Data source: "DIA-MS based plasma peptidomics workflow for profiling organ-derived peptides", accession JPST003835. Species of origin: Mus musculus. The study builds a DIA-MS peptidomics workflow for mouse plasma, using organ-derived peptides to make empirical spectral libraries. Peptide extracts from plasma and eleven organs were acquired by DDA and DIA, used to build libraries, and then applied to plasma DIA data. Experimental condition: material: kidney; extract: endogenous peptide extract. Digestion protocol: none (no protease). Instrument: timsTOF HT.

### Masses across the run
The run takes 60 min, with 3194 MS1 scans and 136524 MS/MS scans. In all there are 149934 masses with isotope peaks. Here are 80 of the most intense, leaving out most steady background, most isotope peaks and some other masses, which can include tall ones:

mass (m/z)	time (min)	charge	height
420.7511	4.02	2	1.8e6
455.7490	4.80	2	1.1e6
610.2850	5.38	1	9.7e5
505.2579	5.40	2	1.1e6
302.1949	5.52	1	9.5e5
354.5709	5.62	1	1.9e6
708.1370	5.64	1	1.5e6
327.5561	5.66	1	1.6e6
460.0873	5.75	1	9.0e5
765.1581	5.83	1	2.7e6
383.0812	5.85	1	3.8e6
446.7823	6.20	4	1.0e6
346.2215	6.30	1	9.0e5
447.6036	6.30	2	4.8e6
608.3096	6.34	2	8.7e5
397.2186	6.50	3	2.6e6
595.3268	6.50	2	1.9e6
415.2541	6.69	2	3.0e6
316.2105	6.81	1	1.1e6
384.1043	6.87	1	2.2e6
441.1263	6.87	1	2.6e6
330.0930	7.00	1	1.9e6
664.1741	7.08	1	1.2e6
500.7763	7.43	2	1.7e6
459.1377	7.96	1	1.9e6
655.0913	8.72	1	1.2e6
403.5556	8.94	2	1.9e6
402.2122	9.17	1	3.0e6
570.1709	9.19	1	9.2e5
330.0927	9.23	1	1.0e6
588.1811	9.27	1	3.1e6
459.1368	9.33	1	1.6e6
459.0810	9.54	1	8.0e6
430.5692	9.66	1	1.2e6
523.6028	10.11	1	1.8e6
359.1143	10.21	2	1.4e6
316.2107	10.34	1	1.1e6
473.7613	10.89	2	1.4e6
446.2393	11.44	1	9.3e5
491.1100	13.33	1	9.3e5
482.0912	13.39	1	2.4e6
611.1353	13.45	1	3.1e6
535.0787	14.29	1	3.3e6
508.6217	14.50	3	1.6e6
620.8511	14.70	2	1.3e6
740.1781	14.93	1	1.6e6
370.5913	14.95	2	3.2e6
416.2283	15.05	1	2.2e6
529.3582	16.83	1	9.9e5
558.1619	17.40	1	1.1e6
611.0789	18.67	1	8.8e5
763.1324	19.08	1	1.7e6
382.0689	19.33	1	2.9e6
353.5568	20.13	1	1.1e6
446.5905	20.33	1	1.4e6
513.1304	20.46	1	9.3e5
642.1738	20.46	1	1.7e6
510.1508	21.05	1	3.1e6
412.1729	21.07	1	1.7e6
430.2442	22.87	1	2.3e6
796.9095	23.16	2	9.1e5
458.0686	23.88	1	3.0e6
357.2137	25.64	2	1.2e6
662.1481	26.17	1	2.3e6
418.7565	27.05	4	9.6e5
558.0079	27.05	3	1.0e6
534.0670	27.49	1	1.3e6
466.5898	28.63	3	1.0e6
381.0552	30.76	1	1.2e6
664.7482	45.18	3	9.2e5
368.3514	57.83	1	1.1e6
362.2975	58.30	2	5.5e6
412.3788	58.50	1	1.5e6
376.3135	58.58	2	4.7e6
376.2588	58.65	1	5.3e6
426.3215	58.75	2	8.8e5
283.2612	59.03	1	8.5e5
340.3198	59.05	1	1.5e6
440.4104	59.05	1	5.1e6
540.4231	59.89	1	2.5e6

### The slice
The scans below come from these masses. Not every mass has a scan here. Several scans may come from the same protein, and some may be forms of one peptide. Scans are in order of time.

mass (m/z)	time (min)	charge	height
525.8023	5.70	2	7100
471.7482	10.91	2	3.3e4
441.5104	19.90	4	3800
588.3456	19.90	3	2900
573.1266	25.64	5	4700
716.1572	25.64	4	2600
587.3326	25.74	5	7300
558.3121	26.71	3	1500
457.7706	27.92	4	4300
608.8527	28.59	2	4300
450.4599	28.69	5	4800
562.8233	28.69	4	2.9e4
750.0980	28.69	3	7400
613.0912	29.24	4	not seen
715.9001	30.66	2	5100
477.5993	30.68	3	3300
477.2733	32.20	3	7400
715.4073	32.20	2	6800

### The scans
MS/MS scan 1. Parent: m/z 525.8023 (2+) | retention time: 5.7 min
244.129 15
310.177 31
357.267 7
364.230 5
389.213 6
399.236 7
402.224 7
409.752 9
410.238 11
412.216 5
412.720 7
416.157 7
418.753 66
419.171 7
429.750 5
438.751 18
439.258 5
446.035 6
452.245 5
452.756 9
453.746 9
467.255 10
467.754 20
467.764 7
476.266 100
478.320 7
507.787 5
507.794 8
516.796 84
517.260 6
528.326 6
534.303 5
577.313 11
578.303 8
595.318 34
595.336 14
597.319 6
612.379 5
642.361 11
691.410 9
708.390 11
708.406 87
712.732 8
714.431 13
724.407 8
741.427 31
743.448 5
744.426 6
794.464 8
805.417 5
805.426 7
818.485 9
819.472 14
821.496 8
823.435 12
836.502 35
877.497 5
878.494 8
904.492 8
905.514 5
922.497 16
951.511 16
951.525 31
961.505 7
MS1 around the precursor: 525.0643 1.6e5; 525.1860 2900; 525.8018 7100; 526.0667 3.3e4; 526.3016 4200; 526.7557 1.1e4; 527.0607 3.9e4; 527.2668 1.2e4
Top candidate: VDKIREYK (0.99)
From: ATP synthase peripheral stalk subunit F6, mitochondrial (Atp5pf, P97450)
Assignments:
310.177  y_2
595.318  y_4
708.406  y_5
836.502  y_6
418.753  y_6++
951.525  y_7
476.266  y_7++
612.379  b_5
741.427  b_6
904.492  b_7
452.756  b_7++
577.313  y_4-H2O
578.303  y_4-NH3
818.485  y_6-H2O
819.472  y_6-NH3
409.752  y_6-H2O++
410.238  y_6-NH3++
467.255  y_7-H2O++
467.754  y_7-NH3++
439.258  b_4-NH3
724.407  b_6-NH3
516.796  p-H2O++
244.129  int. DK
399.236  int. IRE

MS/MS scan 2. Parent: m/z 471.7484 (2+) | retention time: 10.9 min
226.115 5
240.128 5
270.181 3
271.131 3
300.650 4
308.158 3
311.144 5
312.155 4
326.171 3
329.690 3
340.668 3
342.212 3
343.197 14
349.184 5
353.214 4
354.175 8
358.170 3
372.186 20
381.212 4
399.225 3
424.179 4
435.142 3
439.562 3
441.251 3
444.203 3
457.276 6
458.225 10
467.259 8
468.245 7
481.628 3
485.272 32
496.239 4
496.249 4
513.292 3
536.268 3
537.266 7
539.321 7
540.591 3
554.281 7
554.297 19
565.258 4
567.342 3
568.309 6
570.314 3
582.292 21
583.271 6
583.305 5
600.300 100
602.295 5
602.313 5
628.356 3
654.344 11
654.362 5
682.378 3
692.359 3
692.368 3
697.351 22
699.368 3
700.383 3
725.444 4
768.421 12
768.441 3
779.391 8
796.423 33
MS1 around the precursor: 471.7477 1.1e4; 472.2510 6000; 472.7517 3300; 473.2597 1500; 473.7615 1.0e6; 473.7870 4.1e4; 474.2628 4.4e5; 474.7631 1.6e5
Top candidate: NKELDPVQ (0.99)
From: ATP synthase peripheral stalk subunit F6, mitochondrial (Atp5pf, P97450)
Assignments:
343.197  y_3
458.225  y_4
372.186  b_3
485.272  b_4
600.300  b_5
300.650  b_5++
697.351  b_6
349.184  b_6++
796.423  b_7
326.171  y_3-NH3
554.281  y_5-NH3
226.115  b_2-NH3
354.175  b_3-H2O
467.259  b_4-H2O
468.245  b_4-NH3
582.292  b_5-H2O
583.271  b_5-NH3
340.668  b_6-NH3++
779.391  b_7-NH3
457.276  a_4
768.421  a_7
312.155  int. DPV

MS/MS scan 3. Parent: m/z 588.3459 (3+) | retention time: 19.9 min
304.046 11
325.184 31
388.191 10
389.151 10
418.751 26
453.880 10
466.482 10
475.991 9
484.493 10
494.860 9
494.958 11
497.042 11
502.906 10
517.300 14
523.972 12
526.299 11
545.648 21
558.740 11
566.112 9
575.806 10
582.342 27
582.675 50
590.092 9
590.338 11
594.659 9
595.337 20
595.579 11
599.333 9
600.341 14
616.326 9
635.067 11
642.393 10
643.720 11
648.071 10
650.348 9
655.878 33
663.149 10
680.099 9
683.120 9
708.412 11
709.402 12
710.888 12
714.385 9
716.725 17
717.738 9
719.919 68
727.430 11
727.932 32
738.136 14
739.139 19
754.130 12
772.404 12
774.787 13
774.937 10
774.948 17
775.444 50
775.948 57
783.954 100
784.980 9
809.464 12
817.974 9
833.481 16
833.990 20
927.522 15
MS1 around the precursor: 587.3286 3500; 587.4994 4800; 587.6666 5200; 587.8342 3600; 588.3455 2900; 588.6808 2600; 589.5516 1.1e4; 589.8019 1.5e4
Top candidate: PVQKLFVDKIREYK (0.99)
From: ATP synthase peripheral stalk subunit F6, mitochondrial (Atp5pf, P97450)
Assignments:
708.412  y_5
418.751  y_6++
599.333  y_9++
655.878  y_10++
719.919  y_11++
783.954  y_12++
833.481  y_13++
325.184  b_3
927.522  b_8
727.430  b_12++
590.338  y_9-H2O++
774.948  y_12-H2O++
775.444  y_12-NH3++
582.342  p-H2O+++
582.675  p-NH3+++
775.948  y_12-NH3++ isotope
833.990  y_13++ isotope

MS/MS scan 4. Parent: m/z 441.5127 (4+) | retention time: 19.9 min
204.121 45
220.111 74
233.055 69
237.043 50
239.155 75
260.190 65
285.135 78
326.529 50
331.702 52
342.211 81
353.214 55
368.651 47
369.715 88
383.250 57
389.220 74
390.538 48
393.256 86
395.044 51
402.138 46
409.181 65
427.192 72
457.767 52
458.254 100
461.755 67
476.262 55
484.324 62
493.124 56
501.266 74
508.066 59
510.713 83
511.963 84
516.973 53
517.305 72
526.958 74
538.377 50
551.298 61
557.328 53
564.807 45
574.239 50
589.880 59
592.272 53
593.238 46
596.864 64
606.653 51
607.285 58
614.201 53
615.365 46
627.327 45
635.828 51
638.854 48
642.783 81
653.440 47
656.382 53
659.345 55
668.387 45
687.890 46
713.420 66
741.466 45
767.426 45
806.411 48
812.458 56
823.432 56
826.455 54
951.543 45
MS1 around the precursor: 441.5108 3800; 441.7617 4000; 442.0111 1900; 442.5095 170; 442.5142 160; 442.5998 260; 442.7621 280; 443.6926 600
Top candidate: PVQKLFVDKIREYK (0.30)
From: ATP synthase peripheral stalk subunit F6, mitochondrial (Atp5pf, P97450), if the peptide is right
Assignments:
220.111  y_3++
951.543  y_7
476.262  y_7++
713.420  b_6

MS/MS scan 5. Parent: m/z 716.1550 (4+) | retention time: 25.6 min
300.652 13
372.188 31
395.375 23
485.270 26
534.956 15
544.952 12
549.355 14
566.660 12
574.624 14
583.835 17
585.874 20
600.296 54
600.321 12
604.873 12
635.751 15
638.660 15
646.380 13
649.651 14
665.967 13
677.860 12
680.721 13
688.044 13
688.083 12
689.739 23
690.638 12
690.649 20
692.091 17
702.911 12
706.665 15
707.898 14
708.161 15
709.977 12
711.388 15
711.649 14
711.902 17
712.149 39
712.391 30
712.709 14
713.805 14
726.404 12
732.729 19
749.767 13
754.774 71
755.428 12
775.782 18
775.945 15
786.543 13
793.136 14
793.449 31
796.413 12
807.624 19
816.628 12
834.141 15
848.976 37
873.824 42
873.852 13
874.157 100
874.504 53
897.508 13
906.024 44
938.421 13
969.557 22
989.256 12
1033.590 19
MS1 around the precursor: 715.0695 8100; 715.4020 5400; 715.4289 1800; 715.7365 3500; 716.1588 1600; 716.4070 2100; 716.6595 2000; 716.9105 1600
Compared with scan 2, the neutral mass is about 1919.11 Da heavier. The peaks in common include scan 2's b_3, b_4, b_5, b_5++ and b_7.
Top candidate: NKELDPVQKLFVDKIREYKSKRQ (0.90)
From: ATP synthase peripheral stalk subunit F6, mitochondrial (Atp5pf, P97450)
Assignments:
848.976  y_13++
969.557  y_15++
1033.590  y_16++
754.774  y_18+++
873.824  y_21+++
372.188  b_3
485.270  b_4
600.296  b_5
300.652  b_5++
796.413  b_7
711.649  p-H2O++++
711.902  p-NH3++++
712.149  p-NH3++++ isotope
874.157  y_21+++ isotope

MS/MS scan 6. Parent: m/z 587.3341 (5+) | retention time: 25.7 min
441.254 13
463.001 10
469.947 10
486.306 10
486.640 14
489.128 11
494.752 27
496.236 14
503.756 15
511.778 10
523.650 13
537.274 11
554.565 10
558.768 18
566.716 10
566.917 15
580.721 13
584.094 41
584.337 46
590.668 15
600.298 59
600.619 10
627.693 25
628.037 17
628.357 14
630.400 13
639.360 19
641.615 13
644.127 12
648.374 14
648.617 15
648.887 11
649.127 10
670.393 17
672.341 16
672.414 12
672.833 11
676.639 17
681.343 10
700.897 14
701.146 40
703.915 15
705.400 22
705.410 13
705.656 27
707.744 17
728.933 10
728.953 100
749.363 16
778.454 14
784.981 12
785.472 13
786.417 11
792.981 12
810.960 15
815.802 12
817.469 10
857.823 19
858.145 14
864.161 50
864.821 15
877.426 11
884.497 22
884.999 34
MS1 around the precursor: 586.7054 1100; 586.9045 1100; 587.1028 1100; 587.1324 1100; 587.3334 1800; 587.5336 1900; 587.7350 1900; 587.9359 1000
Top candidate: NKELDPVQKLFVDKIREYKSKRQA (0.90)
From: ATP synthase peripheral stalk subunit F6, mitochondrial (Atp5pf, P97450)
Assignments:
703.915  y_11++
810.960  y_13++
627.693  y_15+++
670.393  y_16+++
778.454  y_19+++
600.298  b_5
884.497  b_15++
884.999  b_15++ isotope

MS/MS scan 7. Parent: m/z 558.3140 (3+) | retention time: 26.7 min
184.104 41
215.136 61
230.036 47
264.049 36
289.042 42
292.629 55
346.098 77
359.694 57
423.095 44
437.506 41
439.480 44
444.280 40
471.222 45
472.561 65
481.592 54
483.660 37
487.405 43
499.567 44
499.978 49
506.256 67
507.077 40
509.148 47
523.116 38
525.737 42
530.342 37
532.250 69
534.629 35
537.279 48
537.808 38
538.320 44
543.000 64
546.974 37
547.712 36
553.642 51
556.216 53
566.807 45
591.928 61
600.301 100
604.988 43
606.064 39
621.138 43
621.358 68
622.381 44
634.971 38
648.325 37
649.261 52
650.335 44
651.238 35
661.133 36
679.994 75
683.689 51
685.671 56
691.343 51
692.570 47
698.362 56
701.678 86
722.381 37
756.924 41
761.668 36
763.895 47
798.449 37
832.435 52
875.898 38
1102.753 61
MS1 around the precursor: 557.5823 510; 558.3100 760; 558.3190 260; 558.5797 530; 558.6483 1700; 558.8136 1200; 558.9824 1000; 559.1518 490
Top candidate: NKELDPVQKLFVDK (0.60)
From: ATP synthase peripheral stalk subunit F6, mitochondrial (Atp5pf, P97450), if the peptide is right
Assignments:
621.358  y_5
600.301  b_5

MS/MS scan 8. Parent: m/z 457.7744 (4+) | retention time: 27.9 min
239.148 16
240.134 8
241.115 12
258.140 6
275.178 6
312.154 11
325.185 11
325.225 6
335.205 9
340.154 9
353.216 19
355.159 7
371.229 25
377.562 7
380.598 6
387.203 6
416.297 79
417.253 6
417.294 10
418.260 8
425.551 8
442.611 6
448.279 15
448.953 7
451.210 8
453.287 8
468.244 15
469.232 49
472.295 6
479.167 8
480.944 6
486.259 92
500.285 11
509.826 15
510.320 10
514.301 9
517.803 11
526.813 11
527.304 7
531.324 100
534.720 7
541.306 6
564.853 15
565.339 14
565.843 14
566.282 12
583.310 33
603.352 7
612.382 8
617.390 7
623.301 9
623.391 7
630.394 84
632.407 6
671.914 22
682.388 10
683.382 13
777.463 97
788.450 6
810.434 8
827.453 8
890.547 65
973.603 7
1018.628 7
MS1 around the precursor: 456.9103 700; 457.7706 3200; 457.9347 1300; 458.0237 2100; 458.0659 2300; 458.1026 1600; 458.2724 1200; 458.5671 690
Top candidate: KELDPVQKLFVDKIR (0.99)
From: ATP synthase peripheral stalk subunit F6, mitochondrial (Atp5pf, P97450)
Assignments:
416.297  y_3
531.324  y_4
630.394  y_5
777.463  y_6
890.547  y_7
1018.628  y_8
509.826  y_8++
623.391  y_10++
671.914  y_11++
448.279  y_11+++
258.140  b_2
371.229  b_3
486.259  b_4
583.310  b_5
682.388  b_6
810.434  b_7
514.301  b_13+++
612.382  y_5-H2O
564.853  y_9-H2O++
565.339  y_9-NH3++
240.134  b_2-H2O
241.115  b_2-NH3
353.216  b_3-H2O
468.244  b_4-H2O
469.232  b_4-NH3
566.282  b_5-NH3
517.803  b_9-NH3++
312.154  int. DPV
325.185  int. PVQ
565.843  y_9-NH3++ isotope

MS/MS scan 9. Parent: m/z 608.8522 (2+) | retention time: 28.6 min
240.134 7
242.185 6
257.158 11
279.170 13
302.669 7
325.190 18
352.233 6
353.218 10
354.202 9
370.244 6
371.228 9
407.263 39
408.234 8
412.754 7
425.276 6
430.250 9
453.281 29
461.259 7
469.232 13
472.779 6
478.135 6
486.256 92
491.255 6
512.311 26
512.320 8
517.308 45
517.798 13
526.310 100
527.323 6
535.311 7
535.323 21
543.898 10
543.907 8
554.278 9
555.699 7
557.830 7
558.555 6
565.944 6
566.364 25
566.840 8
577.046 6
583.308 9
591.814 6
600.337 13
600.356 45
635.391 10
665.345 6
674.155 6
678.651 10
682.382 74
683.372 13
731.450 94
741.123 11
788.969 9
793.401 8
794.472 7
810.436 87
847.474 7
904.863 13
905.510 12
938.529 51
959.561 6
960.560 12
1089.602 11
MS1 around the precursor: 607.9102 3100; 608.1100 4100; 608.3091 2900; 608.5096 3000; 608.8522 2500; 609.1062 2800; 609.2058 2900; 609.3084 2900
Compared with scan 8, this peptide measures about 611.38 Da lighter. Shared peaks include scan 8's b_3, b_4, b_5, b_6 and b_7. Shifted by that mass: that scan's y_7 to 279.170 (y_2 here).
Top candidate: KELDPVQKLF (0.99)
From: ATP synthase peripheral stalk subunit F6, mitochondrial (Atp5pf, P97450)
Assignments:
279.170  y_2
407.263  y_3
535.323  y_4
731.450  y_6
959.561  y_8
371.228  b_3
486.256  b_4
583.308  b_5
682.382  b_6
810.436  b_7
938.529  b_8
526.310  b_9++
240.134  b_2-H2O
353.218  b_3-H2O
354.202  b_3-NH3
469.232  b_4-NH3
665.345  b_6-NH3
793.401  b_7-NH3
461.259  b_8-NH3++
517.308  b_9-H2O++
517.798  b_9-NH3++
600.337  p-NH3++
242.185  int. KL
325.190  int. PVQ
370.244  int. QKL
453.281  int. PVQK
566.364  int. PVQKL

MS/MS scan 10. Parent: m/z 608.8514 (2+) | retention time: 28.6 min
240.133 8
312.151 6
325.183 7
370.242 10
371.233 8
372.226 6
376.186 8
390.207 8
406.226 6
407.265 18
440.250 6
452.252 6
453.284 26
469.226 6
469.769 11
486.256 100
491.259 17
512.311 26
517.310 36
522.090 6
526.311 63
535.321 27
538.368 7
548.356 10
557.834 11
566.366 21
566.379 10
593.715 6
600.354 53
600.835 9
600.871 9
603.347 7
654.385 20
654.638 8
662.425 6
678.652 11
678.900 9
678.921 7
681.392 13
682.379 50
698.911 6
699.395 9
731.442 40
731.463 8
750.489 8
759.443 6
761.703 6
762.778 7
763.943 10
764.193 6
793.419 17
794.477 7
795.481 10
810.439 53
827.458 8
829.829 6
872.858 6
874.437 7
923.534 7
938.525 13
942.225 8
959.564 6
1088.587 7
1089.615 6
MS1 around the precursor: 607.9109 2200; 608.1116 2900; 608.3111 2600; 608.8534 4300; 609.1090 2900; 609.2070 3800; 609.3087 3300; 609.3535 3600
The same precursor as scan 9 and at about the same time. Shared peaks include that scan's b_6, b_7, b_8, b_9++, y_3, y_4, y_6 and y_8.
Top candidate: KELDPVQKLF (0.99)
From: ATP synthase peripheral stalk subunit F6, mitochondrial (Atp5pf, P97450)
Assignments:
407.265  y_3
535.321  y_4
731.442  y_6
959.564  y_8
1088.587  y_9
371.233  b_3
486.256  b_4
682.379  b_6
810.439  b_7
938.525  b_8
469.769  b_8++
526.311  b_9++
240.133  b_2-H2O
469.226  b_4-NH3
793.419  b_7-NH3
517.310  b_9-H2O++
654.385  a_6
370.242  int. QKL
453.284  int. PVQK
566.366  int. PVQKL

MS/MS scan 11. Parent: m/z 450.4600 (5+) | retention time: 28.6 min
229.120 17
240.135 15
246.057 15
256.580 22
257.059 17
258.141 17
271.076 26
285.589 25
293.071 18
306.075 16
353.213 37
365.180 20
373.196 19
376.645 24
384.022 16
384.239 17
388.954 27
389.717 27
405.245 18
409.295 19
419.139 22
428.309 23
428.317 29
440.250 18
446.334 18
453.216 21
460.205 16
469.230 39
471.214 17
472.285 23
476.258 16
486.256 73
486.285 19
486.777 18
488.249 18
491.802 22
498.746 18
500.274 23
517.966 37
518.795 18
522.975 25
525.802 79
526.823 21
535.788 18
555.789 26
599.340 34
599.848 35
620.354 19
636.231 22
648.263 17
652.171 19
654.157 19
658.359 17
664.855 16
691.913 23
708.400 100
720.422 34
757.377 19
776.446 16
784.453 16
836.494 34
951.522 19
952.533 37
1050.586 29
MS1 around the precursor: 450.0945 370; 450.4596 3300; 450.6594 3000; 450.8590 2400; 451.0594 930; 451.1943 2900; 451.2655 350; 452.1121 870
Against scan 8, the neutral mass is about 420.20 Da heavier. Recurring here: scan 8's b_2 and b_4. Moved by the same mass: that scan's y_3 to 836.494 (y_6 here), y_4 to 951.522 (y_7 here), y_5 to 1050.586 (y_8 here).
Top candidate: KELDPVQKLFVDKIREYK (0.90)
From: ATP synthase peripheral stalk subunit F6, mitochondrial (Atp5pf, P97450)
Assignments:
708.400  y_5
836.494  y_6
951.522  y_7
476.258  y_7++
1050.586  y_8
525.802  y_8++
599.340  y_9++
522.975  y_12+++
258.141  b_2
486.256  b_4
599.848  b_10++
240.135  b_2-H2O
353.213  b_3-H2O
469.230  b_4-NH3

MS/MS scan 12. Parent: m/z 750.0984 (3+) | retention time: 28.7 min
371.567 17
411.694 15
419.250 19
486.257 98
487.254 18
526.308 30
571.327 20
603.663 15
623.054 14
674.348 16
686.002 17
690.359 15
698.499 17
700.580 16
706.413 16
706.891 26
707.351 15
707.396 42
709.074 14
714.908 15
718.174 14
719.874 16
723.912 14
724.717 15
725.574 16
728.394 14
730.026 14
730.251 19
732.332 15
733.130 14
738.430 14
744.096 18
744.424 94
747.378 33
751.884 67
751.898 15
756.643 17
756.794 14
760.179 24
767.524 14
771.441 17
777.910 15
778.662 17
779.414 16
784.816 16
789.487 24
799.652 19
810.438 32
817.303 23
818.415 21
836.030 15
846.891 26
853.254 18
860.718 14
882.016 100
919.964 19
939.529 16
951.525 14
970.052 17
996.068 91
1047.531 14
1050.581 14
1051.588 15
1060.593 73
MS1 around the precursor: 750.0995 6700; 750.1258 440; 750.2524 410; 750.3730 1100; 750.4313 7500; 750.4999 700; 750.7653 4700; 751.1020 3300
The same neutral mass as scan 11, at another charge and at about the same time. Recurring here: that scan's b_4, y_7 and y_8.
Top candidate: KELDPVQKLFVDKIREYK (0.99)
From: ATP synthase peripheral stalk subunit F6, mitochondrial (Atp5pf, P97450)
Assignments:
951.525  y_7
1050.581  y_8
882.016  y_14++
939.529  y_15++
996.068  y_16++
1060.593  y_17++
707.396  y_17+++
486.257  b_4
810.438  b_7
526.308  b_9++
706.891  b_12++
970.052  b_16++
1051.588  b_17++
744.096  p-H2O+++
744.424  p-NH3+++

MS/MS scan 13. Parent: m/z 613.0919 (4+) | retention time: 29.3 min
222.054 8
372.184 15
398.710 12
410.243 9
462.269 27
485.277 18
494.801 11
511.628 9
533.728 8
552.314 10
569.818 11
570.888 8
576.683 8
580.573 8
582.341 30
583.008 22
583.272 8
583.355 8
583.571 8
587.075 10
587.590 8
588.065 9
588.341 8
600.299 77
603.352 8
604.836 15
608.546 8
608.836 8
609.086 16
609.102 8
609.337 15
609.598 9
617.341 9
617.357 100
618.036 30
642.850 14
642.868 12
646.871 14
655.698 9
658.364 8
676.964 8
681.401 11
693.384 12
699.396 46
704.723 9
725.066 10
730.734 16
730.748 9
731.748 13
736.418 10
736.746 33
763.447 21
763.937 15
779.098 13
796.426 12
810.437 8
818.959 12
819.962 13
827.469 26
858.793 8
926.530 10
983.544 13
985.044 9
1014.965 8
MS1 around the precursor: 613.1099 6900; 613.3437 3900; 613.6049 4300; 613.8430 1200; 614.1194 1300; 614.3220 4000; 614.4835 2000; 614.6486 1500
Compared with scan 5, this peptide measures about 412.25 Da lighter. The peaks in common include that scan's b_3, b_4, b_5 and b_7. Moved by the same mass, divided by the ion's charge: scan 5's y_13++ to 642.850 (y_10++ here), y_15++ to 763.447 (y_12++ here), y_16++ to 827.469 (y_13++ here), y_18+++ to 617.357 (y_15+++ here), y_21+++ to 736.418 (y_18+++ here).
Top candidate: NKELDPVQKLFVDKIREYKS (0.99)
From: ATP synthase peripheral stalk subunit F6, mitochondrial (Atp5pf, P97450)
Assignments:
462.269  y_7++
642.850  y_10++
699.396  y_11++
763.447  y_12++
827.469  y_13++
617.357  y_15+++
655.698  y_16+++
693.384  y_17+++
736.418  y_18+++
779.098  y_19+++
372.184  b_3
485.277  b_4
600.299  b_5
796.426  b_7
398.710  b_7++
552.314  b_14+++
583.272  b_5-NH3
818.959  b_14-H2O++
608.836  p-NH3++++
609.086  p-NH3++++ isotope
609.337  p-NH3++++ 2nd isotope

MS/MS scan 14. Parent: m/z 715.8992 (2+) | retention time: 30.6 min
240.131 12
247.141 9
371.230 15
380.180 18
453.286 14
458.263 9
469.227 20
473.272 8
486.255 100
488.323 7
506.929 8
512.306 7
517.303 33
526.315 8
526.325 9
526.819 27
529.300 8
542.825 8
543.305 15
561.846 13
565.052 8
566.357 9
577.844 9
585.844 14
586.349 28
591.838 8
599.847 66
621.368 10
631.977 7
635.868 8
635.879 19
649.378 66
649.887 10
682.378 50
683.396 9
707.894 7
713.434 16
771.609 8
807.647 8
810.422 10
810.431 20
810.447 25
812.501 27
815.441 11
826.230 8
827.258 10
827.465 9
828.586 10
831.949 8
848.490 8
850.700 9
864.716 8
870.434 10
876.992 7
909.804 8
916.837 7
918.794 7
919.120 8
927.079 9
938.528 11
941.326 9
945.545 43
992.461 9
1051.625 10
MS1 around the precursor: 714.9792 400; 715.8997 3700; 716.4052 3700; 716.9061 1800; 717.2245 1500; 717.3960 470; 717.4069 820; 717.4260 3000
Relative to scan 9, the neutral mass is about 214.09 Da heavier. The peaks in common include that scan's b_3, b_4, b_6, b_7, b_8 and b_9++. Moved by the same mass: scan 9's y_3 to 621.368 (y_5 here), y_6 to 945.545 (y_8 here).
Top candidate: KELDPVQKLFVD (0.99)
From: ATP synthase peripheral stalk subunit F6, mitochondrial (Atp5pf, P97450)
Assignments:
380.180  y_3
621.368  y_5
848.490  y_7
945.545  y_8
473.272  y_8++
371.230  b_3
486.255  b_4
682.378  b_6
810.431  b_7
938.528  b_8
1051.625  b_9
526.315  b_9++
599.847  b_10++
649.378  b_11++
240.131  b_2-H2O
469.227  b_4-NH3
517.303  b_9-H2O++
458.263  a_4
453.286  int. PVQK
488.323  int. KLFV
713.434  int. PVQKLF

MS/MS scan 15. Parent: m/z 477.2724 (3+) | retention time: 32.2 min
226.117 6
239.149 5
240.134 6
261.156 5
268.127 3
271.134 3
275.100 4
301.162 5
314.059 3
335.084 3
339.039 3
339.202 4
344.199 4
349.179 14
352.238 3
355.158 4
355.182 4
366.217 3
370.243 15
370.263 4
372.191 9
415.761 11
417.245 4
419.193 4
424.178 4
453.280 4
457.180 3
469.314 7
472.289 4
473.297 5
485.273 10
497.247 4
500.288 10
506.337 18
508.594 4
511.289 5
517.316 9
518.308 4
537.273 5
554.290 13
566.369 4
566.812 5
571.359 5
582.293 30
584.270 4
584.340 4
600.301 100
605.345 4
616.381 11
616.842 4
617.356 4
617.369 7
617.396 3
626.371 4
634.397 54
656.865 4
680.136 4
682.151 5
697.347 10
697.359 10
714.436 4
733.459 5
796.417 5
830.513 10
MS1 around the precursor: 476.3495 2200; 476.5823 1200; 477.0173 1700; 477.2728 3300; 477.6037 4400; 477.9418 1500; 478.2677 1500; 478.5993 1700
Relative to scan 2, this peptide measures about 487.31 Da heavier. Recurring here: scan 2's b_3, b_4, b_5, b_6, b_6++ and b_7. Shifted by that mass: that scan's y_3 to 830.513 (y_7 here).
Top candidate: NKELDPVQKLFV (0.99)
From: ATP synthase peripheral stalk subunit F6, mitochondrial (Atp5pf, P97450)
Assignments:
506.337  y_4
634.397  y_5
733.459  y_6
830.513  y_7
415.761  y_7++
372.191  b_3
485.273  b_4
600.301  b_5
697.347  b_6
349.179  b_6++
796.417  b_7
656.865  b_11++
617.369  y_5-NH3
226.117  b_2-NH3
355.158  b_3-NH3
582.293  b_5-H2O
344.199  a_3
370.243  int. QKL
453.280  int. PVQK
469.314  int. VQKL
517.316  int. QKLF
566.369  int. PVQKL

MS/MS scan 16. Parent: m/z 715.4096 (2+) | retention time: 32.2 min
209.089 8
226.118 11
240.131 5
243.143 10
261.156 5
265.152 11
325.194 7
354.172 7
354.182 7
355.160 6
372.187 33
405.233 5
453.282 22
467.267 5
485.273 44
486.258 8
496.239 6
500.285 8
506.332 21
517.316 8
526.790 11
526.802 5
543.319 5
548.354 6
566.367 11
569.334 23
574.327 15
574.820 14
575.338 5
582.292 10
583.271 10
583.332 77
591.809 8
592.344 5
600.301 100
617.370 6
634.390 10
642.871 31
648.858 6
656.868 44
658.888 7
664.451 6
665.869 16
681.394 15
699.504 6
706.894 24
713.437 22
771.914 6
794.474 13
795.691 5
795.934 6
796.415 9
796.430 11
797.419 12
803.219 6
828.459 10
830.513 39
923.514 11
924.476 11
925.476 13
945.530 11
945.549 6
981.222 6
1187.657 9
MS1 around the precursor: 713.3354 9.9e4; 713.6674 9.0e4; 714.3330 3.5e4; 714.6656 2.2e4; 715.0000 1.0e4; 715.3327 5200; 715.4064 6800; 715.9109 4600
The same neutral mass as scan 15, at another charge and at about the same time. Recurring here: that scan's b_3, b_4, b_5, b_7, b_11++, y_4, y_5 and y_7.
Top candidate: NKELDPVQKLFV (0.99)
From: ATP synthase peripheral stalk subunit F6, mitochondrial (Atp5pf, P97450)
Assignments:
265.152  y_2
506.332  y_4
634.390  y_5
830.513  y_7
945.549  y_8
1187.657  y_10
243.143  b_2
372.187  b_3
485.273  b_4
600.301  b_5
796.415  b_7
924.476  b_8
526.790  b_9++
583.332  b_10++
656.868  b_11++
617.370  y_5-NH3
226.118  b_2-NH3
354.182  b_3-H2O
355.160  b_3-NH3
467.267  b_4-H2O
582.292  b_5-H2O
583.271  b_5-NH3
574.327  b_10-H2O++
574.820  b_10-NH3++
706.894  p-NH3++
453.282  int. PVQK
486.258  int. KELD
517.316  int. QKLF
566.367  int. PVQKL
713.437  int. PVQKLF

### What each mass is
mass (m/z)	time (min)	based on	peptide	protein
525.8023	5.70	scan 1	VDKIREYK	Atp5pf
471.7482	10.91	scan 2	NKELDPVQ	Atp5pf
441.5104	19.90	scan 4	PVQKLFVDKIREYK (only a guess)	Atp5pf, if the peptide is right
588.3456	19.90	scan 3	PVQKLFVDKIREYK	Atp5pf
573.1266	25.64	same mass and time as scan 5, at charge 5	NKELDPVQKLFVDKIREYKSKRQ	Atp5pf
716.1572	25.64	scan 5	NKELDPVQKLFVDKIREYKSKRQ	Atp5pf
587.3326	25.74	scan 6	NKELDPVQKLFVDKIREYKSKRQA	Atp5pf
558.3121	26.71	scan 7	NKELDPVQKLFVDK (uncertain)	Atp5pf, if the peptide is right
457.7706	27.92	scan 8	KELDPVQKLFVDKIR	Atp5pf
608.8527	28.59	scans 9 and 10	KELDPVQKLF	Atp5pf
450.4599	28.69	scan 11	KELDPVQKLFVDKIREYK	Atp5pf
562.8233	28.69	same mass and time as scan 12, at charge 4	KELDPVQKLFVDKIREYK	Atp5pf
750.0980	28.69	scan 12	KELDPVQKLFVDKIREYK	Atp5pf
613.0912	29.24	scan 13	NKELDPVQKLFVDKIREYKS	Atp5pf
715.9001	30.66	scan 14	KELDPVQKLFVD	Atp5pf
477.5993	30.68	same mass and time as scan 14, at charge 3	KELDPVQKLFVD	Atp5pf
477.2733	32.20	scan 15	NKELDPVQKLFV	Atp5pf
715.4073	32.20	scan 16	NKELDPVQKLFV	Atp5pf

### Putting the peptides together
- Scans 1, 2, 3, 5, 6, 8, 9, 10, 11, 12, 13, 14, 15 and 16: 11 peptides of ATP synthase peripheral stalk subunit F6, mitochondrial (Atp5pf, P97450). These scans cover residues 33-56 of its 108 residues. Scans 4 and 7 may belong here too.